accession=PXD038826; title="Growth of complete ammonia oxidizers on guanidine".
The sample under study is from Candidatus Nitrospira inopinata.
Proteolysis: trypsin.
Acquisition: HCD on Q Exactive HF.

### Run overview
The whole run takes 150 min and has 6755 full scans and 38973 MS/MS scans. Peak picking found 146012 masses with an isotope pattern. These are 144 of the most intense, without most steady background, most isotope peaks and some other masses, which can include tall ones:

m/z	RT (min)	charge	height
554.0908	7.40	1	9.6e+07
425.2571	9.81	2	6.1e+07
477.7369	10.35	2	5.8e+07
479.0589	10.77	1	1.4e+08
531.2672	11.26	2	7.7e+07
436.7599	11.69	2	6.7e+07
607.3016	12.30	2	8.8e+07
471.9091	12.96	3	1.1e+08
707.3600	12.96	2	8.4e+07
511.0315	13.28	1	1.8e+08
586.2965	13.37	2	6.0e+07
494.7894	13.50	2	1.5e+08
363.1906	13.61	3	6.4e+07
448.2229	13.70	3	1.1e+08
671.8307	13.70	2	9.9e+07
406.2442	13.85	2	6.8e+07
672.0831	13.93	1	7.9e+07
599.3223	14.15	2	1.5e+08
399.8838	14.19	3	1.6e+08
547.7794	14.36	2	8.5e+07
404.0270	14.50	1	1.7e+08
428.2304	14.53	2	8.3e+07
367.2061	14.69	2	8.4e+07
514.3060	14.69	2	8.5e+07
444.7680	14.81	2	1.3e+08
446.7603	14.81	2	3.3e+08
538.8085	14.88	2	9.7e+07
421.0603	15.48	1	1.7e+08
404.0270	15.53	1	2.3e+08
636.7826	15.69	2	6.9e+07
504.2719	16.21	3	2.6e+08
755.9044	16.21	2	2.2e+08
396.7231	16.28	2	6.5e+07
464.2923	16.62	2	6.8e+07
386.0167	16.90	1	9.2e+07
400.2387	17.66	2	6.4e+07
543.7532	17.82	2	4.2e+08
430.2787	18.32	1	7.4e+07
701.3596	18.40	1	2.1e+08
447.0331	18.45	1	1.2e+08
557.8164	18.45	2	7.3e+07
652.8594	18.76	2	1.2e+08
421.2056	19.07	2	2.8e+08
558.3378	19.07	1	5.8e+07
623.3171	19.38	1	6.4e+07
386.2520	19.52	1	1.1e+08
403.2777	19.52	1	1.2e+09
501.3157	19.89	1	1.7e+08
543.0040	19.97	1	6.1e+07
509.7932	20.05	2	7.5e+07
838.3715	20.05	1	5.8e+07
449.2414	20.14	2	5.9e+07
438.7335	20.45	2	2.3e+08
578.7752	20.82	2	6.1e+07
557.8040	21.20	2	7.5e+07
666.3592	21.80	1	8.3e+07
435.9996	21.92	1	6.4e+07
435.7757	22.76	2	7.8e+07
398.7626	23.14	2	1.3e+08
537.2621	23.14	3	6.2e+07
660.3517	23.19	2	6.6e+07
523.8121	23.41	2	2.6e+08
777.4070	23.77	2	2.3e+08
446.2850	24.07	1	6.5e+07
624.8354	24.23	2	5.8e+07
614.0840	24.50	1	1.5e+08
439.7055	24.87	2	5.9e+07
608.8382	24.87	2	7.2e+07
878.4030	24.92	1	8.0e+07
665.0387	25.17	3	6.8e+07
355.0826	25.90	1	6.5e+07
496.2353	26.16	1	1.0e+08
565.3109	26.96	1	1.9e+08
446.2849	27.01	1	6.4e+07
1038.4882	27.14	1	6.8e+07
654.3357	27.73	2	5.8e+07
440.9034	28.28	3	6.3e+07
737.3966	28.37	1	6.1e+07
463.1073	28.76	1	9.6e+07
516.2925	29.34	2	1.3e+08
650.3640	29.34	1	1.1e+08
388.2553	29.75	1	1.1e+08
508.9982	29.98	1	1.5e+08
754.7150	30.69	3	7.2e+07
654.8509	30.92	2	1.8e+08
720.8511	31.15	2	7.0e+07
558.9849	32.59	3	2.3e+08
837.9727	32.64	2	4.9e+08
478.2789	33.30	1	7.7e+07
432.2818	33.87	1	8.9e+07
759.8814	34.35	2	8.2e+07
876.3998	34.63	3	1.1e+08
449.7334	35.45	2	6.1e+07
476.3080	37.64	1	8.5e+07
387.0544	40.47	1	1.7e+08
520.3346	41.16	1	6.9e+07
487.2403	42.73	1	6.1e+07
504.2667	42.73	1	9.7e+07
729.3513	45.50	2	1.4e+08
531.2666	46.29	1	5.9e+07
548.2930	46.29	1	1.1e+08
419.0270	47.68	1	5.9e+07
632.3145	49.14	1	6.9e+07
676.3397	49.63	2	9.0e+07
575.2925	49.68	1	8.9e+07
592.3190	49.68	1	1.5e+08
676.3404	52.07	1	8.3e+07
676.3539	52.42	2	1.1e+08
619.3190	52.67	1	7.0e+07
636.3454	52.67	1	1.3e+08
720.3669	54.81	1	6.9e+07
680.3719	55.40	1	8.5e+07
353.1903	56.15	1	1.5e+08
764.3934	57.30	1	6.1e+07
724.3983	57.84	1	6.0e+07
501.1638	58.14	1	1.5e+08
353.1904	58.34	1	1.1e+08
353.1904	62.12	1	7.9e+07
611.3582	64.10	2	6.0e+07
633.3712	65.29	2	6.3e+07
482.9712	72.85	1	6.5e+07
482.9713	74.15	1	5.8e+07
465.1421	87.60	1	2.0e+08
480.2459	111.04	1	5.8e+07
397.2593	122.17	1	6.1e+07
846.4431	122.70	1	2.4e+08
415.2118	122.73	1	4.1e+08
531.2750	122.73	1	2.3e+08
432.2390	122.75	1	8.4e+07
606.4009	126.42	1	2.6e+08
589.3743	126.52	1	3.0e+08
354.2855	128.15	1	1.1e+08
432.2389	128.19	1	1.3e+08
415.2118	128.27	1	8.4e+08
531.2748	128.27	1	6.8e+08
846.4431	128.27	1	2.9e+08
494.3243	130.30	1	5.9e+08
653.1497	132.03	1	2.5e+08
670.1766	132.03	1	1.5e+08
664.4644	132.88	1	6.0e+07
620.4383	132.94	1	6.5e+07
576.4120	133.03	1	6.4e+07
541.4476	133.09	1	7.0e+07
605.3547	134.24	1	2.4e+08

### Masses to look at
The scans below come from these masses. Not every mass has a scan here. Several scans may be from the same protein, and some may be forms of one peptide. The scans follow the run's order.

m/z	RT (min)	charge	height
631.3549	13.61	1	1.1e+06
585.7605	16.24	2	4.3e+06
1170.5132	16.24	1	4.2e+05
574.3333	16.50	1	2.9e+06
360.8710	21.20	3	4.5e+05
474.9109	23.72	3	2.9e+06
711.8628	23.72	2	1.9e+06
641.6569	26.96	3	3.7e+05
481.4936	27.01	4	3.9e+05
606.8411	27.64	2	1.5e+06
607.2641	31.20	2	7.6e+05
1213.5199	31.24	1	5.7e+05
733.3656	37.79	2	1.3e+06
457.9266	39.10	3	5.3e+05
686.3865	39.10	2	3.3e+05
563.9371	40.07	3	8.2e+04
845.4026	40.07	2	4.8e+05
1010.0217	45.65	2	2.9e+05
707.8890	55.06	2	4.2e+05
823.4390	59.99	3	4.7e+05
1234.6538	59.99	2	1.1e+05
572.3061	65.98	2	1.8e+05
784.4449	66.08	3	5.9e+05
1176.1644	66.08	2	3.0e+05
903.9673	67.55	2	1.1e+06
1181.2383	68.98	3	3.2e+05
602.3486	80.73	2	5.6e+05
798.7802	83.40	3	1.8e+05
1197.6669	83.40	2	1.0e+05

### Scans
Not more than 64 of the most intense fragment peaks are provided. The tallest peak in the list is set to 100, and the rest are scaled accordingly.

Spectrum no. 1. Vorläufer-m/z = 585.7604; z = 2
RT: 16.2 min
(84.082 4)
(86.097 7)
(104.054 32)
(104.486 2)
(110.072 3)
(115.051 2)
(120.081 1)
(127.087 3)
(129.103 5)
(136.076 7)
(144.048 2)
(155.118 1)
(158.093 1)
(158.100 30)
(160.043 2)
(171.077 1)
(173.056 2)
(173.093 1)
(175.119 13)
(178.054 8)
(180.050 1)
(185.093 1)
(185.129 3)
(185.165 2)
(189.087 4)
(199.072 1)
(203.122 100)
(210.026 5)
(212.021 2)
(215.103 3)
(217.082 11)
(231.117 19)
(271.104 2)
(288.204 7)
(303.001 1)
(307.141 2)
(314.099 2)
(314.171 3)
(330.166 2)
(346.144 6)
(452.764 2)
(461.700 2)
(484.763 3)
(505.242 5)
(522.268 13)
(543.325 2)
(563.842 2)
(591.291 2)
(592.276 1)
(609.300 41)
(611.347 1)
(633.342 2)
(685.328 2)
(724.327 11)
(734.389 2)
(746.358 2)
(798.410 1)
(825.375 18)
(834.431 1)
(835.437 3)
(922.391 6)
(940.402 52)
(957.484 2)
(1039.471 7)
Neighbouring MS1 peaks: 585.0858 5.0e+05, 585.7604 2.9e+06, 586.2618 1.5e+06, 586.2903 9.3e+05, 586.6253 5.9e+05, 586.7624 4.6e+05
Peak annotations: 203.122 a2, 940.402 y8, 609.300 y5, 104.054 imm(M), 231.117 b2, 825.375 y7, 175.119 y1, 522.268 y4, 724.327 y6, 217.082 int. DT, 136.076 imm(Y), 1039.471 y9, 922.391 y8-H2O, 346.144 b3, 505.242 y4-NH3, 189.087 int. DT-CO, 215.103 int. VD, 591.291 y5-H2O, 461.700 y8-H2O++, 592.276 y5-NH3, 199.072 int. DT-H2O, 158.093 y1-NH3, 185.093 int. SP
Suggested sequence: MVDTDSPSYR
Confidence in the match: 0.99
Not ruled out: -
Protein: Pyrophosphate--fructose 6-phosphate 1-phosphotransferase (pfkA, A0A0S4KQS3, Candidatus Nitrospira)

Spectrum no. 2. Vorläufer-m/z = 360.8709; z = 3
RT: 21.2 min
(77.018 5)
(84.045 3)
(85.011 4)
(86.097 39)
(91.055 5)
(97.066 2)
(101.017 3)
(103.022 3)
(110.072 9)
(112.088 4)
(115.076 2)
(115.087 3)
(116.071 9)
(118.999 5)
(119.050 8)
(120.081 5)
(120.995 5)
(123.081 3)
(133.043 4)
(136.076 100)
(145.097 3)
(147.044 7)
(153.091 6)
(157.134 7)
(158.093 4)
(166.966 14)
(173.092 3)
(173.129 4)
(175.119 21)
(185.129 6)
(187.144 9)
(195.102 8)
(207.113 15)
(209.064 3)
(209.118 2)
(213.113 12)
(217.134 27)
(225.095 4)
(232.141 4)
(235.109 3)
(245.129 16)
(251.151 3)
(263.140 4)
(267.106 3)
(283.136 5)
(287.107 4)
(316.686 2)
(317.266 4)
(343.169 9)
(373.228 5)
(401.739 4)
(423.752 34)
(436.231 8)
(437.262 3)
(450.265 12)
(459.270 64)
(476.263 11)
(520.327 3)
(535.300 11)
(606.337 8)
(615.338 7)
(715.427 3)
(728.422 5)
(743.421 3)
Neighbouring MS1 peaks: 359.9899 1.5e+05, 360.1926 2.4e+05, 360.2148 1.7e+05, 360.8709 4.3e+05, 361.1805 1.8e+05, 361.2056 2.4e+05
Peak annotations: 136.076 imm(Y), 459.270 y8++, 86.097 imm(L/I), 423.752 y7++, 217.134 int. PF-CO, 175.119 y1, 245.129 int. PF, 207.113 a2, 450.265 y8-H2O++, 476.263 y4, 615.338 y5-NH3, 373.228 y6++, 120.081 imm(F), 728.422 y6-NH3, 158.093 y1-NH3, 112.088 imm(R-NH3), 235.109 b2, 145.097 int. AT-CO, 173.092 int. AT, 316.686 y5++
Suggested sequence: YATLRGPFR
Confidence in the match: 0.98
Not ruled out: -
Protein: Arsenite methyltransferase (NITINOP_1518, A0A0S4KT54, Candidatus Nitrospira)

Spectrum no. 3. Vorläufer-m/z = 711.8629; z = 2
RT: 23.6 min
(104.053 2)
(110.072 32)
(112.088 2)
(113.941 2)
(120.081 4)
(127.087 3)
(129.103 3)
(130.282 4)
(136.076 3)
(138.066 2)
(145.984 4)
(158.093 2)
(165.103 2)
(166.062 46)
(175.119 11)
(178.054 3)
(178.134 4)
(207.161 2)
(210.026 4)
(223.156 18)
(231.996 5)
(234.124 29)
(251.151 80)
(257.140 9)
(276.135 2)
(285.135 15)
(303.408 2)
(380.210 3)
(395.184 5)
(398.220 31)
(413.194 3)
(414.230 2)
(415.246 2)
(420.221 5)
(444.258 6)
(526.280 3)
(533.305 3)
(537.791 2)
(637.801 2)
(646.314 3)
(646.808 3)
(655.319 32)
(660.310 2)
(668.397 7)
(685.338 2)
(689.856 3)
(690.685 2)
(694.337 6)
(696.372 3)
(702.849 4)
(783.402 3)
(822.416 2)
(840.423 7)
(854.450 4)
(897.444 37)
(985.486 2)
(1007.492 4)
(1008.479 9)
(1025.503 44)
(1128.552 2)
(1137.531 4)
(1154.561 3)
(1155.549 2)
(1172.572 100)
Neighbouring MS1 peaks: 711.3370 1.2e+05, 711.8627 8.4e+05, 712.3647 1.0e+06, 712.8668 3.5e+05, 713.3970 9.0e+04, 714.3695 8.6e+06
Peak annotations: 1172.572 y11, 251.151 b2, 1025.503 y10, 897.444 y9, 655.319 y12++, 110.072 imm(H), 398.220 b3, 223.156 a2, 285.135 int. HF, 175.119 y1, 1008.479 y10-NH3, 257.140 int. HF-CO, 840.423 y8, 420.221 y4, 120.081 imm(F), 1007.492 y10-H2O, 1154.561 y11-H2O, 380.210 b3-H2O, 413.194 int. HFQ, 136.076 imm(Y), 533.305 y5, 646.808 y12-NH3++, 646.314 y12-H2O++, 783.402 y7, 526.280 b4, 696.372 y6, 1155.549 y11-NH3, 158.093 y1-NH3, 822.416 y8-H2O, 112.088 imm(R-NH3), 276.135 int. FQ, 985.486 b9-H2O
Suggested sequence: IHFQGGSYLGTSR
Confidence in the match: 0.99
Not ruled out: -
Protein: Pyrophosphate--fructose 6-phosphate 1-phosphotransferase (pfkA, A0A0S4KQS3, Candidatus Nitrospira)

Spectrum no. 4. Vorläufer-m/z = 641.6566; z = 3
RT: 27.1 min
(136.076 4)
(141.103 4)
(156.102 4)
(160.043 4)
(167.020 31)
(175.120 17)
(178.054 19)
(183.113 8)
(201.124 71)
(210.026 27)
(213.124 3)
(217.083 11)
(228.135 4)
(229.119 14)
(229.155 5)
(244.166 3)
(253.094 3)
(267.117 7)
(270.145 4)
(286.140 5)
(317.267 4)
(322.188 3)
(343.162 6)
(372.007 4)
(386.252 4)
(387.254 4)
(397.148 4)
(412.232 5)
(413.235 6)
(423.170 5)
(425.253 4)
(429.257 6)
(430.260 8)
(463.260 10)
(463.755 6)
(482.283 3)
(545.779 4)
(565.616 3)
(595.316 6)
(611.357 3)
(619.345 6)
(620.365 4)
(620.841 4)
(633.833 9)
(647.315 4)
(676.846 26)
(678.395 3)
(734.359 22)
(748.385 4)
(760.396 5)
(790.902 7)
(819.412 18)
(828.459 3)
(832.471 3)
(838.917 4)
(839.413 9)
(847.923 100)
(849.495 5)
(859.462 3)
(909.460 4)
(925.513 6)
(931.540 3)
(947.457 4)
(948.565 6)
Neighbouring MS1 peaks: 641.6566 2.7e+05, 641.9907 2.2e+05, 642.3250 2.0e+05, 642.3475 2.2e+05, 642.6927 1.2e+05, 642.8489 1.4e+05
Peak annotations: 847.923 y15++, 201.124 a2, 676.846 y11++, 734.359 y12++, 819.412 y14++, 175.120 y1, 229.119 b2, 839.413 y15-NH3++, 790.902 y13++, 343.162 b4, 619.345 y5, 595.316 y10++, 286.140 b3, 838.917 y15-H2O++, 748.385 y6, 228.135 int. LGG, 136.076 imm(Y), 545.779 y9++, 482.283 y4, 565.616 y15+++
Suggested sequence: DLGGLDYVARDEHGHLR
Confidence in the match: 0.99
Not ruled out: -
Protein: Pyrophosphate--fructose 6-phosphate 1-phosphotransferase (pfkA, A0A0S4KQS3, Candidatus Nitrospira)

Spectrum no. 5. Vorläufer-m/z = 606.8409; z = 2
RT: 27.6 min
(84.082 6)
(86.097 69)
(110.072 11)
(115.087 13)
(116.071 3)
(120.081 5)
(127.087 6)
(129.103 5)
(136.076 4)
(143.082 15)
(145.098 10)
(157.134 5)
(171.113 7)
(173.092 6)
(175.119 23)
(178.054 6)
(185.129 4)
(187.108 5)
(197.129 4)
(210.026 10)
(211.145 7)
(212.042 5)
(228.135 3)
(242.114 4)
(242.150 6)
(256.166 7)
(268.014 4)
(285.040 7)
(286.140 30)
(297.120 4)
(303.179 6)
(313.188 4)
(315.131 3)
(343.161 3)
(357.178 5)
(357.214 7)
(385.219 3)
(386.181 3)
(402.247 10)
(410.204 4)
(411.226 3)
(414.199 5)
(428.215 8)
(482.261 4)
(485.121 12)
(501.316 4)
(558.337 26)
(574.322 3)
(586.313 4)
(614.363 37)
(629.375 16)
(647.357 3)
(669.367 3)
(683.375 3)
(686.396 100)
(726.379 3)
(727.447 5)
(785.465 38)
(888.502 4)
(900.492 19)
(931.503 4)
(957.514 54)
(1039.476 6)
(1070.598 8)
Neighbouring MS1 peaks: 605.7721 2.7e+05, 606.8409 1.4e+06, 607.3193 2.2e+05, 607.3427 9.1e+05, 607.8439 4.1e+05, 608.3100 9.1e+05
Peak annotations: 686.396 y7, 86.097 imm(L/I), 957.514 y10, 785.465 y8, 286.140 int. LGD, 558.337 y5, 175.119 y1, 900.492 y9, 629.375 y6, 143.082 b2, 115.087 a2, 402.247 y3, 428.215 b5, 1070.598 y11, 256.166 b3, 171.113 int. LG, 242.150 int. ALG, 303.179 y2, 357.178 int. ALGD, 157.134 int. AL-CO, 410.204 b5-H2O, 185.129 int. AL, 313.188 b4, 501.316 y4, 343.161 int. DVGA, 669.367 y7-NH3, 385.219 y3-NH3, 228.135 int. VQ
Suggested sequence: AALGDVGAGVVQR
Confidence in the match: 0.99
Not ruled out: -
Protein: CRISPR-associated protein, Csd1 family (NITINOP_2580, A0A0S4KVZ8, Candidatus Nitrospira)

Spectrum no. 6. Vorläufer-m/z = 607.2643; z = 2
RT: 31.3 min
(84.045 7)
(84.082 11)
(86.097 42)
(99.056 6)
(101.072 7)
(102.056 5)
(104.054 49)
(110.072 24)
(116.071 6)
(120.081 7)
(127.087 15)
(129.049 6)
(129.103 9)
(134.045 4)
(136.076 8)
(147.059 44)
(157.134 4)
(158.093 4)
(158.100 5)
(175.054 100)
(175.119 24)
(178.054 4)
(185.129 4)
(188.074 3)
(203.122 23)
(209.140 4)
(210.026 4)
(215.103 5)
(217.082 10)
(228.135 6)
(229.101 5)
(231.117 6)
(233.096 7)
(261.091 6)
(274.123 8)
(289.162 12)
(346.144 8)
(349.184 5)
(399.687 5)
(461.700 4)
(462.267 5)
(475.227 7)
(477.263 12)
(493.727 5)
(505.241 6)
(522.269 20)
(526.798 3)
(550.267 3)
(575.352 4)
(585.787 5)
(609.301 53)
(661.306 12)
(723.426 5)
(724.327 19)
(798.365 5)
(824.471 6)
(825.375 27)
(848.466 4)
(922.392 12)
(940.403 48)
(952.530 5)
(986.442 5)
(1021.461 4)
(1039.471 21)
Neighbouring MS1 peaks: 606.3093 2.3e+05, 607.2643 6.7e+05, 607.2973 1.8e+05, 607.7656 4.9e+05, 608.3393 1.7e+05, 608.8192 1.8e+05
Against scan 1, this peptide measures about 43.01 Da heavier. Recurring here: that scan's y1, y4, y5, y6, y7, y8 and y9. Shifted by that mass: that scan's b2 to 274.123.
Peak annotations: 175.054 b1, 609.301 y5, 104.054 imm(M), 940.403 y8, 147.059 a1, 825.375 y7, 175.119 y1, 1039.471 y9, 522.269 y4, 724.327 y6, 922.392 y8-H2O, 217.082 int. DT, 274.123 b2, 136.076 imm(Y), 505.241 y4-NH3, 215.103 int. VD, 461.700 y8-H2O++, 158.093 y1-NH3, 1021.461 y9-H2O
Suggested sequence: (carb)-MVDTDSPSYR
Confidence in the match: 0.85
Not ruled out: -
Protein: Pyrophosphate--fructose 6-phosphate 1-phosphotransferase (pfkA, A0A0S4KQS3, Candidatus Nitrospira)

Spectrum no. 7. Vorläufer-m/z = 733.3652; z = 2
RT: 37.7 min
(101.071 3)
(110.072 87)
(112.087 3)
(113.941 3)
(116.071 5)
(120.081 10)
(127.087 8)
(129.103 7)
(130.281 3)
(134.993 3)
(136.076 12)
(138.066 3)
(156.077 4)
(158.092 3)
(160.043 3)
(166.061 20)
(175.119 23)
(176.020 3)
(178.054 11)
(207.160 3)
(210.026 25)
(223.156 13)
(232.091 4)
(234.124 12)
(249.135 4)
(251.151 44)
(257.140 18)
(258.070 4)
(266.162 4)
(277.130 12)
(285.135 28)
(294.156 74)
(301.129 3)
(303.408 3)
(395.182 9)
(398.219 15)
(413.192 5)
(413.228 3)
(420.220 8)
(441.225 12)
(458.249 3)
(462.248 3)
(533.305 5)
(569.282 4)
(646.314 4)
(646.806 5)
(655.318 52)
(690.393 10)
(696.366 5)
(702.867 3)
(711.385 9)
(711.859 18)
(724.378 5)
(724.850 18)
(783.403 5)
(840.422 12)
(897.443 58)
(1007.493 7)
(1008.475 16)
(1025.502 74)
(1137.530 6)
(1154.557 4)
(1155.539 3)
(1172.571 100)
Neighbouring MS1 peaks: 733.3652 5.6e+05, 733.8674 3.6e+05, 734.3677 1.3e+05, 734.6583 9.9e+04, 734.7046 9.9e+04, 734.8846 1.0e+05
Against scan 3, this peptide measures about 43.00 Da heavier. Recurring here: scan 3's y5, y6, y7, y8, y9, y10, y11 and y12++. Moved by the same mass: that scan's b2 to 294.156, b3 to 441.225, b4 to 569.282.
Peak annotations: 1172.571 y11, 110.072 imm(H), 1025.502 y10, 294.156 b2, 897.443 y9, 655.318 y12++, 285.135 int. HF, 175.119 y1, 724.850 precursor-NH3++, 257.140 int. HF-CO, 1008.475 y10-NH3, 441.225 b3, 136.076 imm(Y), 840.422 y8, 120.081 imm(F), 420.220 y4, 1007.493 y10-H2O, 129.103 a1, 413.192 int. HFQ, 533.305 y5, 646.806 y12-NH3++, 783.403 y7, 696.366 y6, 266.162 a2, 569.282 b4, 1154.557 y11-H2O, 646.314 b12++, 158.092 y1-NH3, 101.071 imm(Q), 1155.539 y11-NH3, 112.087 imm(R-NH3), 413.228 a3
Suggested sequence: (carb)-IHFQGGSYLGTSR
Confidence in the match: 0.75
Not ruled out: -
Protein: Pyrophosphate--fructose 6-phosphate 1-phosphotransferase (pfkA, A0A0S4KQS3, Candidatus Nitrospira), if the peptide is right

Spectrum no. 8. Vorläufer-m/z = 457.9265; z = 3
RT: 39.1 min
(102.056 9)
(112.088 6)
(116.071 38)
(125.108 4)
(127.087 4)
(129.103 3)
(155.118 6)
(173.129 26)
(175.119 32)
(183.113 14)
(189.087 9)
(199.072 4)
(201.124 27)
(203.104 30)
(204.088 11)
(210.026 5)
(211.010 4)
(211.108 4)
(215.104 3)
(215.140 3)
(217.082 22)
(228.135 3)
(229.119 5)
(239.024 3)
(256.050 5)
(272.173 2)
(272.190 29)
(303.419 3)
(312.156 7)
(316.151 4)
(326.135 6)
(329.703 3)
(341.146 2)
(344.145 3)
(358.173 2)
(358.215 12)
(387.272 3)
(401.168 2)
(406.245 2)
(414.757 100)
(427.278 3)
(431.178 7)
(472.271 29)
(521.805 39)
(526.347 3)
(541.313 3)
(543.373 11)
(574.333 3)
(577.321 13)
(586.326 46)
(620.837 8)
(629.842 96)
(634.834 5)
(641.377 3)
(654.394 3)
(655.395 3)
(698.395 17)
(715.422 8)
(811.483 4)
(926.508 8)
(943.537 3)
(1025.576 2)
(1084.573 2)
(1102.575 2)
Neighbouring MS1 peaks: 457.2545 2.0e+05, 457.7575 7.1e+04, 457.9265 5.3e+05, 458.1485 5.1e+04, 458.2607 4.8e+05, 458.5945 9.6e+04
Peak annotations: 414.757 y7++, 629.842 y11++, 586.326 y10++, 521.805 y9++, 175.119 y1, 472.271 y8++, 272.190 y4++, 201.124 b2, 173.129 a2, 217.082 int. SE, 698.395 y6-NH3, 183.113 b2-H2O, 577.321 y10-H2O++, 358.215 y6++, 543.373 y4, 102.056 imm(E), 189.087 int. SE-CO, 926.508 y8-NH3, 715.422 y6, 620.837 y11-H2O++, 312.156 b3-H2O, 431.178 int. SEVD, 326.135 int. EVD-H2O, 112.088 imm(R-NH3), 229.119 int. EV, 811.483 y7-NH3, 211.108 int. EV-H2O, 199.072 int. SE-H2O, 316.151 int. SEV, 943.537 y8, 427.278 y3-NH3, 526.347 y4-NH3, 329.703 y5++, 215.104 int. VD, 344.145 int. EVD, 641.377 y5-NH3, 401.168 int. DIGD, 406.245 y7-NH3++, 1025.576 y9-NH3
Suggested sequence: LSEVDIGDVLRR
Confidence in the match: 0.99
Not ruled out: -
Protein: Pyrophosphate--fructose 6-phosphate 1-phosphotransferase (pfkA, A0A0S4KQS3, Candidatus Nitrospira)

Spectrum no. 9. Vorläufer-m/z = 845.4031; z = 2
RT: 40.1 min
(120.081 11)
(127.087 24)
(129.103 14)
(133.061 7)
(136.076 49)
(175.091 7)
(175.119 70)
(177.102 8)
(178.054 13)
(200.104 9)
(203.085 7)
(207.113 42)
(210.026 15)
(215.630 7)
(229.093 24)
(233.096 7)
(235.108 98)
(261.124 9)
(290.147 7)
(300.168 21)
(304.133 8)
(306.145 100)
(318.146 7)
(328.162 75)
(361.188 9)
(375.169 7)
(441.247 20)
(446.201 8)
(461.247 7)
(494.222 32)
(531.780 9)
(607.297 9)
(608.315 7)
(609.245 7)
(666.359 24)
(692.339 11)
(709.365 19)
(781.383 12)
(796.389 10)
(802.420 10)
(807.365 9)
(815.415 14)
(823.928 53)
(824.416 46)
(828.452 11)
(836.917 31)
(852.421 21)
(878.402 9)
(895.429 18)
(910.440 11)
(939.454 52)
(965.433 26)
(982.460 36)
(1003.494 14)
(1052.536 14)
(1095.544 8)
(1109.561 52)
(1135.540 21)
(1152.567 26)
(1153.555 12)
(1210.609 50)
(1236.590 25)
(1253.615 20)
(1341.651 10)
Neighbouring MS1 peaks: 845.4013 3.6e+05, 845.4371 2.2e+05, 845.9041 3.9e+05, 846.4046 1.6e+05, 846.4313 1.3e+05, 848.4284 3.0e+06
Peak annotations: 306.145 b3, 235.108 b2, 175.119 y1, 136.076 imm(Y), 207.113 a2, 982.460 y8, 965.433 y8-NH3, 1152.567 y10, 1236.590 y11-NH3, 1135.540 y10-NH3, 1253.615 y11, 709.365 y5, 895.429 y7, 692.339 y5-NH3, 120.081 imm(F), 878.402 y7-NH3, 807.365 y6-NH3, 304.133 int. AMT, 1095.544 y9, 461.247 y3, 233.096 int. MT, 608.315 y4, 290.147 y2, 175.091 int. AM-CO, 203.085 int. AM, 375.169 int. AAMT
Suggested sequence: YAAMTGLSADTFK(carb)DR
Confidence in the match: 0.90
Not ruled out: -
Protein: Pyrophosphate--fructose 6-phosphate 1-phosphotransferase (pfkA, A0A0S4KQS3, Candidatus Nitrospira)

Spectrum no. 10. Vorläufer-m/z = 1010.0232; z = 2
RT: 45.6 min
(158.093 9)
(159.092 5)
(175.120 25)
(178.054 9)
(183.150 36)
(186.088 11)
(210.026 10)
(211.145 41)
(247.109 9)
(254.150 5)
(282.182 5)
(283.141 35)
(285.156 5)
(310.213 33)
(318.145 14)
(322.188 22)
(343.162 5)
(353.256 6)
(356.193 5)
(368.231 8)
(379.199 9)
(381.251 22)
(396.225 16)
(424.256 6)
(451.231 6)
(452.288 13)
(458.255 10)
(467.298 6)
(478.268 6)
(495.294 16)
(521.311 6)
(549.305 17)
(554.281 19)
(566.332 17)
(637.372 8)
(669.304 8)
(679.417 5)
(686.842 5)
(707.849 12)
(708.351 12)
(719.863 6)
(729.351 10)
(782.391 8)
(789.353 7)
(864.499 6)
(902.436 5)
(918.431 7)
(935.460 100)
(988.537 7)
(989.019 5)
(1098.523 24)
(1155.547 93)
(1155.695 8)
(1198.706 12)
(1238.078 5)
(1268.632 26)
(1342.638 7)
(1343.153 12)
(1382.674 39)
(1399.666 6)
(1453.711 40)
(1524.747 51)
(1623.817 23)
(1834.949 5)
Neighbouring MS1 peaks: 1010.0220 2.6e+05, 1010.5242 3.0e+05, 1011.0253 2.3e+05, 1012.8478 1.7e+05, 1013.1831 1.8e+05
Peak annotations: 935.460 y8, 1155.547 y10, 1524.747 y14, 211.145 int. PI, 1453.711 y13, 1382.674 y12, 183.150 int. PI-CO, 283.141 b3, 310.213 int. PIV, 1268.632 y11, 175.120 y1, 1098.523 y9, 1623.817 y15, 322.188 y2, 381.251 int. APIV, 566.332 b6, 549.305 b6-NH3, 495.294 b5, 396.225 b4, 318.145 int. GYP, 452.288 int. PIVAA, 186.088 b2, 158.093 a2, 379.199 b4-NH3, 368.231 a4, 637.372 b7, 918.431 y8-NH3, 451.231 y3, 478.268 b5-NH3, 467.298 a5, 864.499 b9, 356.193 int. VAAN, 282.182 int. API, 285.156 int. NLG, 343.162 int. NVE
Suggested sequence: NAPIVAANLGYPSSNVEFR
Confidence in the match: 0.99
Not ruled out: -
Protein: Arsenite methyltransferase (NITINOP_1518, A0A0S4KT54, Candidatus Nitrospira)

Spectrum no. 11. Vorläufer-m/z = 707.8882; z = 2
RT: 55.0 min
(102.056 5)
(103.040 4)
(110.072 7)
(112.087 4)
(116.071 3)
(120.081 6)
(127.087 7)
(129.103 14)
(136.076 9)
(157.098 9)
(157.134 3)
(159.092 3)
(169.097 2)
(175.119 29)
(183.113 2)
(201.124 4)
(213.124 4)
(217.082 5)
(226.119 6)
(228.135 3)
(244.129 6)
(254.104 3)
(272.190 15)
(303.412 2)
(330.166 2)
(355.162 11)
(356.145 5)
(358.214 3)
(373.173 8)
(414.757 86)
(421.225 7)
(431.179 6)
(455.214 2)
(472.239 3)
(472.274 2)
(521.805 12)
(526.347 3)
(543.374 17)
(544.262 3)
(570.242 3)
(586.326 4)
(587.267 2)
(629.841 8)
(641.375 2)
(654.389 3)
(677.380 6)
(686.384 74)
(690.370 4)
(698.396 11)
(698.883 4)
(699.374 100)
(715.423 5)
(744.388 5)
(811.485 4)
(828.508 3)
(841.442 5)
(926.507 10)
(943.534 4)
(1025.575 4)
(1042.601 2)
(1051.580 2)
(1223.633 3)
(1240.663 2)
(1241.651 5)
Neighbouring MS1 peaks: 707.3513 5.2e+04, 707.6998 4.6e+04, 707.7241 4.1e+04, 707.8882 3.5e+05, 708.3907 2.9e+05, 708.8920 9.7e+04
Relative to scan 8, this peptide measures about 43.00 Da heavier. Shared peaks include that scan's y6, y6++, y7++, y8, y8++, y9++, y10++ and y11++. Shifted by that mass: that scan's b2 to 244.129.
Peak annotations: 699.374 precursor-NH3++, 414.757 y7++, 175.119 y1, 543.374 y4, 129.103 a1, 521.805 y9++, 698.396 y6-NH3, 355.162 b3-H2O, 926.507 y8-NH3, 157.098 b1, 373.173 b3, 629.841 y11++, 244.129 b2, 226.119 b2-H2O, 431.179 int. SEVD, 1241.651 y11-NH3, 715.423 y6, 217.082 int. SE, 102.056 imm(E), 112.087 imm(R-NH3), 586.326 y10++, 943.534 y8, 698.883 precursor-H2O++, 1025.575 y9-NH3, 811.485 y7-NH3, 472.239 b4, 1223.633 b11-NH3, 828.508 y7, 526.347 y4-NH3, 358.214 y6++, 472.274 y8++, 587.267 b5, 641.375 y5-NH3, 1240.663 b11, 1042.601 y9
Suggested sequence: (carb)-LSEVDIGDVLRR
Confidence in the match: 0.80
Not ruled out: -
Protein: Pyrophosphate--fructose 6-phosphate 1-phosphotransferase (pfkA, A0A0S4KQS3, Candidatus Nitrospira), if the peptide is right

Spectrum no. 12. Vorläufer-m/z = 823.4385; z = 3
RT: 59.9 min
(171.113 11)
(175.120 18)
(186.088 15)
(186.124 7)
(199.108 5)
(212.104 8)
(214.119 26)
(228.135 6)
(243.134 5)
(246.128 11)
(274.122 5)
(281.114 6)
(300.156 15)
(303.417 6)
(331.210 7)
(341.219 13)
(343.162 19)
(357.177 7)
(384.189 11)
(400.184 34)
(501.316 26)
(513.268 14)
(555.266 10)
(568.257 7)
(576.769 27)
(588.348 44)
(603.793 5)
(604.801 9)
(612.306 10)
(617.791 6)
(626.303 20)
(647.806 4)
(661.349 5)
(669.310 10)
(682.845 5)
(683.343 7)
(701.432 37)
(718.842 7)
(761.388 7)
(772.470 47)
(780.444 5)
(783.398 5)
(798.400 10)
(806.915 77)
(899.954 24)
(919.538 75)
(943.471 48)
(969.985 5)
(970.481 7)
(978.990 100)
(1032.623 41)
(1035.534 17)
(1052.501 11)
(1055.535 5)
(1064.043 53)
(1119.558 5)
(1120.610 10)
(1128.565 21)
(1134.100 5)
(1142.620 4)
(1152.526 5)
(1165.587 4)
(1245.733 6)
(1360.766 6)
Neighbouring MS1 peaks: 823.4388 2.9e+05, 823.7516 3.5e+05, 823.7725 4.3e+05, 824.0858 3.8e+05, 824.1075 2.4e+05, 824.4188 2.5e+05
Peak annotations: 919.538 y9, 772.470 y8, 588.348 y6, 1032.623 y10, 701.432 y7, 501.316 y5, 343.162 int. LDN, 175.120 y1, 186.088 b2, 384.189 b4, 669.310 b12++, 331.210 y3, 718.842 b13++, 228.135 int. GLG, 1360.766 y13, 1245.733 y12
Suggested sequence: ANPTK(carb)SSEHLDNVLFALSGLGVR
Confidence in the match: 0.85
Not ruled out: -
Protein: Pyrophosphate--fructose 6-phosphate 1-phosphotransferase (pfkA, A0A0S4KQS3, Candidatus Nitrospira)

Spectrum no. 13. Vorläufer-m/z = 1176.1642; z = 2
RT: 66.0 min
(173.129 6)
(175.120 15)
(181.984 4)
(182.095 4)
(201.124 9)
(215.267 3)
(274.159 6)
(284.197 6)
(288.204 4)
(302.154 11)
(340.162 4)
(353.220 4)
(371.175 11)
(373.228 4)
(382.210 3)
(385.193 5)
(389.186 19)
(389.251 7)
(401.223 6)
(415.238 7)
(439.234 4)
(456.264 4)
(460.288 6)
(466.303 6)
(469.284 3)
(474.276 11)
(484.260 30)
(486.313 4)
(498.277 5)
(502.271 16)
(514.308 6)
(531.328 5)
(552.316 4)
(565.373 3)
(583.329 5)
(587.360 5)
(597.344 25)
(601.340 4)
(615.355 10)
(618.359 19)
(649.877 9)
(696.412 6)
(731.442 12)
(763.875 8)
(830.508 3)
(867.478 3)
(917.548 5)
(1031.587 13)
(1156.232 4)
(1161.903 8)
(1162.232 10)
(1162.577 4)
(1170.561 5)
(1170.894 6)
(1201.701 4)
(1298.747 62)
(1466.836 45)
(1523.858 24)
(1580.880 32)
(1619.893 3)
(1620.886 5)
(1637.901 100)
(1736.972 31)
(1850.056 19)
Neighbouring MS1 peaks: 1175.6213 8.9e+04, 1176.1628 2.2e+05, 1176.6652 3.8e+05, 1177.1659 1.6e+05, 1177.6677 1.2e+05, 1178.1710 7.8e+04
Peak annotations: 1637.901 y18, 1298.747 y13, 1466.836 y15, 1580.880 y17, 1736.972 y19, 484.260 b5-H2O, 597.344 b6-H2O, 1523.858 y16, 389.186 b4, 1850.056 y20, 618.359 y6, 502.271 b5, 175.120 y1, 1031.587 y10, 731.442 y7, 302.154 int. MGI, 371.175 b4-H2O, 474.276 a5, 615.355 b6, 649.877 y13++, 201.124 b2, 415.238 int. MGIL, 389.251 y3, 460.288 y4, 284.197 int. GIL, 696.412 b7-H2O, 173.129 a2, 401.223 int. VMGI, 917.548 y9, 587.360 a6, 531.328 y5, 1620.886 b18, 288.204 y2, 1201.701 y12, 867.478 b10-H2O, 1619.893 y18-H2O, 382.210 int. PGIN, 830.508 y8
Suggested sequence: TVMGILVGGGPAPGINSVISAATIR
Confidence in the match: 0.99
Not ruled out: -
Protein: Pyrophosphate--fructose 6-phosphate 1-phosphotransferase (pfkA, A0A0S4KQS3, Candidatus Nitrospira)

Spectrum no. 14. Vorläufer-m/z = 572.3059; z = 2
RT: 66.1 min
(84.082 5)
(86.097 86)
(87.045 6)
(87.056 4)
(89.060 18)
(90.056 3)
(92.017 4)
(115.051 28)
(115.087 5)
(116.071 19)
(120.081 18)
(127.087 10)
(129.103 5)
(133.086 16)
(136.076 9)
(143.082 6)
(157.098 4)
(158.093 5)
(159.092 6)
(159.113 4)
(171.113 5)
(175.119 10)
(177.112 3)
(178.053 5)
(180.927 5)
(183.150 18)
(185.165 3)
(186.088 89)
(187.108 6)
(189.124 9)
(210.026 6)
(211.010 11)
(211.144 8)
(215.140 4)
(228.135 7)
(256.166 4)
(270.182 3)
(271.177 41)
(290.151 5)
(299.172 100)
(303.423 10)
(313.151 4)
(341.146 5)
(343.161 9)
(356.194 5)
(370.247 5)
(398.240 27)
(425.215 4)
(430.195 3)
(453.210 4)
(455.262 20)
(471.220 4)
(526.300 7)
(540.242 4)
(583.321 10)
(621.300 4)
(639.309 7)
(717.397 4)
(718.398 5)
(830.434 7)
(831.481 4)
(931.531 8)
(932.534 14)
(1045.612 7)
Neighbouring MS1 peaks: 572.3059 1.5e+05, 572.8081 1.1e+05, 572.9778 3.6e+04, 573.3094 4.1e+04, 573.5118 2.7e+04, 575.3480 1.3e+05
Peak annotations: nothing assigned
Suggested sequence: unidentified

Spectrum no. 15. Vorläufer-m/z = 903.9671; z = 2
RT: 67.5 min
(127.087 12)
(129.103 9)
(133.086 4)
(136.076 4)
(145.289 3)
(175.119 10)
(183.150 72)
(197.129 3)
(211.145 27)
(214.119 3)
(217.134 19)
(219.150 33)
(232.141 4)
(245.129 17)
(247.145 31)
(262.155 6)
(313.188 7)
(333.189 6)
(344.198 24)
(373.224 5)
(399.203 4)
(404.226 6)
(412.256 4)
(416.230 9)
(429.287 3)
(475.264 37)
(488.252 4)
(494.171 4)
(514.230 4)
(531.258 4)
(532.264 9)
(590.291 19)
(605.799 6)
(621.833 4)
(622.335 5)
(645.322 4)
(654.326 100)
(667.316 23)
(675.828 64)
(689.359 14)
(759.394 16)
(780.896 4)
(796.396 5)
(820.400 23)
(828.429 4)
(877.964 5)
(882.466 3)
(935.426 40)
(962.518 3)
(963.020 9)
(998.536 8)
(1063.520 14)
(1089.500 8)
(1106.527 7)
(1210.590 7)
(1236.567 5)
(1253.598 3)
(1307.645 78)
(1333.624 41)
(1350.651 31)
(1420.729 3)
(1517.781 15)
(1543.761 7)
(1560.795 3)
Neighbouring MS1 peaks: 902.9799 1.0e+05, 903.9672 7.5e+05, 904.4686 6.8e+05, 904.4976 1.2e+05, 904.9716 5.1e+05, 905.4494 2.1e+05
Peak annotations: nothing assigned
Suggested sequence: no confident match

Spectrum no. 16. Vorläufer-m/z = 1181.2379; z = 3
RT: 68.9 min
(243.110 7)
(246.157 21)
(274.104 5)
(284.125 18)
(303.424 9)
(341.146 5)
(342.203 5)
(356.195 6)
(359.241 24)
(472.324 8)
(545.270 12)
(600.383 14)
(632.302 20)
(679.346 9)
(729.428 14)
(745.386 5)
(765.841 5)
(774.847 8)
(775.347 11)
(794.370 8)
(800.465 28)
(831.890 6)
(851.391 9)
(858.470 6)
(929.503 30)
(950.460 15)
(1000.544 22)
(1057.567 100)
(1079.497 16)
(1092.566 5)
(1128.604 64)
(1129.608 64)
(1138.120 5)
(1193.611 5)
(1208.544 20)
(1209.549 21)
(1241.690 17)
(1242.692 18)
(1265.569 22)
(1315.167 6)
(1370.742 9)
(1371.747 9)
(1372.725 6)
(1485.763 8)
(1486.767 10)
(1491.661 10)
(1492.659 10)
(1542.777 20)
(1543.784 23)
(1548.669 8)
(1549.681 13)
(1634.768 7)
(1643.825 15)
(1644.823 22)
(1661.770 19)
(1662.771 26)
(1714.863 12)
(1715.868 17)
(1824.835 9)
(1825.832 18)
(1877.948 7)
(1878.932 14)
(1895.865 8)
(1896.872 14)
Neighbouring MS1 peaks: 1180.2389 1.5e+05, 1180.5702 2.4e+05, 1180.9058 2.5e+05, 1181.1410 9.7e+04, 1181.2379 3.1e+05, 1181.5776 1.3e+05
Peak annotations: 1662.771 y14 isotope, 1543.784 b14, 1644.823 b15, 1661.770 y14, 1825.832 y15 isotope, 1715.868 b16, 1878.932 b17, 1896.872 y16 isotope, 1549.681 y13 isotope, 775.347 y13++ isotope, 1824.835 y15, 1895.865 y16, 1548.669 y13, 774.847 y13++, 765.841 y13-H2O++
Suggested sequence: AYFVRLQPGGVHAM(ox)TAYLNPNHPEPAYHC(cam)GR with an M+2 precursor
Confidence in the match: 0.35
Not ruled out: AYFVRLQP(ox)GGVHAMTAYLNPNHPEPAYHC(cam)GR with an M+2 precursor (0.20)
The peaks do not settle the modification site.
Protein: CRISPR-associated protein, Csd1 family (NITINOP_2580, A0A0S4KVZ8, Candidatus Nitrospira), if the peptide is right

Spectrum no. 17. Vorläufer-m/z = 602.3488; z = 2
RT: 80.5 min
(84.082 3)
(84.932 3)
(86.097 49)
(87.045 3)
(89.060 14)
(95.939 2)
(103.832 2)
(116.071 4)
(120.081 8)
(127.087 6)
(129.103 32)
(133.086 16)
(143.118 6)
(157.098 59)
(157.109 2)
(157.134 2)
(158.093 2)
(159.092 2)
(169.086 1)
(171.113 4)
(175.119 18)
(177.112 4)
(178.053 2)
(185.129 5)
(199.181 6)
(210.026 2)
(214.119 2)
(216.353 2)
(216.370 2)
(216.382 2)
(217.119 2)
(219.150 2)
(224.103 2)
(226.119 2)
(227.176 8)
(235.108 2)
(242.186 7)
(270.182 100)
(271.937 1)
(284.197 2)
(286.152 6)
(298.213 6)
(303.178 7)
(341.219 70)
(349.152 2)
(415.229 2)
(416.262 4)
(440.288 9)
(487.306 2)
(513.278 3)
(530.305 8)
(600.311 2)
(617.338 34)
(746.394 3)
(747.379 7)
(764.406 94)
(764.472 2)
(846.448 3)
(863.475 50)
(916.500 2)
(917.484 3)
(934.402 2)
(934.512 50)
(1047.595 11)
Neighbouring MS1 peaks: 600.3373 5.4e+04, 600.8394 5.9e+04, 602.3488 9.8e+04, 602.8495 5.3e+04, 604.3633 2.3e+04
Peak annotations: 270.182 b2, 764.406 y6, 341.219 b3, 157.098 b1, 863.475 y7, 934.512 y8, 86.097 imm(L/I), 617.338 y5, 129.103 a1, 175.119 y1, 1047.595 y9, 440.288 b4, 530.305 y4, 120.081 imm(F), 747.379 y6-NH3, 303.178 y2, 242.186 a2, 286.152 y2-NH3, 143.118 int. AV-CO, 185.129 int. LA, 171.113 int. AV, 416.262 y3, 746.394 y6-H2O, 846.448 y7-NH3, 513.278 y4-NH3, 917.484 y8-NH3, 158.093 y1-NH3, 600.311 y5-NH3, 349.152 int. FSN, 235.108 int. FS, 916.500 y8-H2O, 284.197 int. LAV, 157.109 y1-H2O, 157.134 int. LA-CO
Suggested sequence: (carb)-LLAVFSNLQR
Confidence in the match: 0.90
Not ruled out: -
Protein: CRISPR-associated protein, Csd1 family (NITINOP_2580, A0A0S4KVZ8, Candidatus Nitrospira)

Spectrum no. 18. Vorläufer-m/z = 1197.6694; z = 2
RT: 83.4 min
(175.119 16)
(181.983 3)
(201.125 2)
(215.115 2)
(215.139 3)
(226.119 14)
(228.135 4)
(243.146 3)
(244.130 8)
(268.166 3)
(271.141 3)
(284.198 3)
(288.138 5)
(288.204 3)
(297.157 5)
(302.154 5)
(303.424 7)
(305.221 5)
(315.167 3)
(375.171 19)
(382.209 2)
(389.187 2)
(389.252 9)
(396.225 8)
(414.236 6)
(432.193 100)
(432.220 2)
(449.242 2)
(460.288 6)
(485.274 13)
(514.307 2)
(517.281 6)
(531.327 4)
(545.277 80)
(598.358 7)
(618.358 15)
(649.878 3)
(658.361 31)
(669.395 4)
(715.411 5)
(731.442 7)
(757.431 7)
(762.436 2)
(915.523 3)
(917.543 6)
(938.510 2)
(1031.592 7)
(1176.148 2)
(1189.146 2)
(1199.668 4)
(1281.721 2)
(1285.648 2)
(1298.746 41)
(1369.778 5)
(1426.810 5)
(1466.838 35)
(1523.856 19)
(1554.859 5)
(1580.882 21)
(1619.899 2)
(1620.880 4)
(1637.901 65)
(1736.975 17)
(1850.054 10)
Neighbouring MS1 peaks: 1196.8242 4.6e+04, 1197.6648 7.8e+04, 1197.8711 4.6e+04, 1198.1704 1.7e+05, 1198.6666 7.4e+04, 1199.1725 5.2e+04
Relative to scan 13, the neutral mass is about 43.01 Da heavier. Recurring here: scan 13's y13, y13++, y15, y16, y17, y18, y19 and y20. Shifted by that mass: that scan's b2 to 244.130, b4 to 432.193, b5 to 545.277, b6 to 658.361.
Peak annotations: 432.193 b4, 545.277 b5, 1637.901 y18, 1298.746 y13, 1466.838 y15, 658.361 b6, 1580.882 y17, 375.171 b3, 1523.856 y16, 1736.975 y19, 175.119 y1, 618.358 y6, 226.119 b2-H2O, 1850.054 y20, 389.252 y3, 244.130 b2, 1031.592 y10, 757.431 b7, 731.442 y7, 460.288 y4, 517.281 a5, 414.236 int. INSV, 917.543 y9, 297.157 int. INS-H2O, 302.154 int. MGI, 288.138 int. VMG, 1369.778 y14, 531.327 y5, 1620.880 y18-NH3, 228.135 int. IN, 288.204 y2, 649.878 y13++, 315.167 int. INS, 268.166 int. PGI, 271.141 int. VGGG, 215.139 int. TI, 284.198 int. GIL, 1281.721 y13-NH3, 382.209 int. PGIN, 1189.146 precursor-NH3++, 762.436 y16++, 201.125 int. IS, 1619.899 y18-H2O
Suggested sequence: (carb)-TVMGILVGGGPAPGINSVISAATIR
Confidence in the match: 0.90
Not ruled out: -
Protein: Pyrophosphate--fructose 6-phosphate 1-phosphotransferase (pfkA, A0A0S4KQS3, Candidatus Nitrospira)

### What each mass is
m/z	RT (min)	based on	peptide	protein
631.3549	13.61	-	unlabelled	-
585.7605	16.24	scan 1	MVDTDSPSYR	pfkA
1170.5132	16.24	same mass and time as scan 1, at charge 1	MVDTDSPSYR	pfkA
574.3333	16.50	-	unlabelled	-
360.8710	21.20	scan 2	YATLRGPFR	Arsenite methyltransferase (A0A0S4KT54)
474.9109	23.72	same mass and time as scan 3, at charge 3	IHFQGGSYLGTSR	pfkA
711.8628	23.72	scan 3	IHFQGGSYLGTSR	pfkA
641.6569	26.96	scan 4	DLGGLDYVARDEHGHLR	pfkA
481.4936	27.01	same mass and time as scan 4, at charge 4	DLGGLDYVARDEHGHLR	pfkA
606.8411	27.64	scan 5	AALGDVGAGVVQR	CRISPR-associated protein, Csd1 family (A0A0S4KVZ8)
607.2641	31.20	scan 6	(carb)-MVDTDSPSYR	pfkA
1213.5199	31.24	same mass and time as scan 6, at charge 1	(carb)-MVDTDSPSYR	pfkA
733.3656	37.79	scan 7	(carb)-IHFQGGSYLGTSR (uncertain)	pfkA, if the peptide is right
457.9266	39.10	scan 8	LSEVDIGDVLRR	pfkA
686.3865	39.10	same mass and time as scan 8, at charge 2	LSEVDIGDVLRR	pfkA
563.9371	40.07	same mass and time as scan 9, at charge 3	YAAMTGLSADTFK(carb)DR	pfkA
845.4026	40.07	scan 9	YAAMTGLSADTFK(carb)DR	pfkA
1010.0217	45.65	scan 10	NAPIVAANLGYPSSNVEFR	Arsenite methyltransferase (A0A0S4KT54)
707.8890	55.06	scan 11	(carb)-LSEVDIGDVLRR (uncertain)	pfkA, if the peptide is right
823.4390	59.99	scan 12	ANPTK(carb)SSEHLDNVLFALSGLGVR	pfkA
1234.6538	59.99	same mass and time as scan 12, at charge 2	ANPTK(carb)SSEHLDNVLFALSGLGVR	pfkA
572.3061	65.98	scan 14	unlabelled	-
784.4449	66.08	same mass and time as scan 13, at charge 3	TVMGILVGGGPAPGINSVISAATIR	pfkA
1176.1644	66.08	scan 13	TVMGILVGGGPAPGINSVISAATIR	pfkA
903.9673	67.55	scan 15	unlabelled	-
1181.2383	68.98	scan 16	AYFVRLQPGGVHAM(ox)TAYLNPNHPEPAYHC(cam)GR with an M+2 precursor (only a guess)	CRISPR-associated protein, Csd1 family (A0A0S4KVZ8), if the peptide is right
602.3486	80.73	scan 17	(carb)-LLAVFSNLQR	CRISPR-associated protein, Csd1 family (A0A0S4KVZ8)
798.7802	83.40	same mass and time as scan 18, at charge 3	(carb)-TVMGILVGGGPAPGINSVISAATIR	pfkA
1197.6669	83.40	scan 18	(carb)-TVMGILVGGGPAPGINSVISAATIR	pfkA

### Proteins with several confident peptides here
- Scans 1, 3, 4, 6, 8, 9, 12, 13 and 18: 7 peptides of Pyrophosphate--fructose 6-phosphate 1-phosphotransferase (pfkA, A0A0S4KQS3, Candidatus Nitrospira). These scans cover residues 7-31, 68-103, 253-281, 365-374 and 397-411 of its 416 residues. Scans 7 and 11 may belong here too.
- Scans 2 and 10: 2 peptides of Arsenite methyltransferase (NITINOP_1518, A0A0S4KT54, Candidatus Nitrospira). These scans cover residues 105-123 and 253-261 of its 395 residues.
- Scans 5 and 17: 2 peptides of CRISPR-associated protein, Csd1 family (NITINOP_2580, A0A0S4KVZ8, Candidatus Nitrospira). These scans cover residues 472-494 of its 582 residues. Scan 16 may belong here too.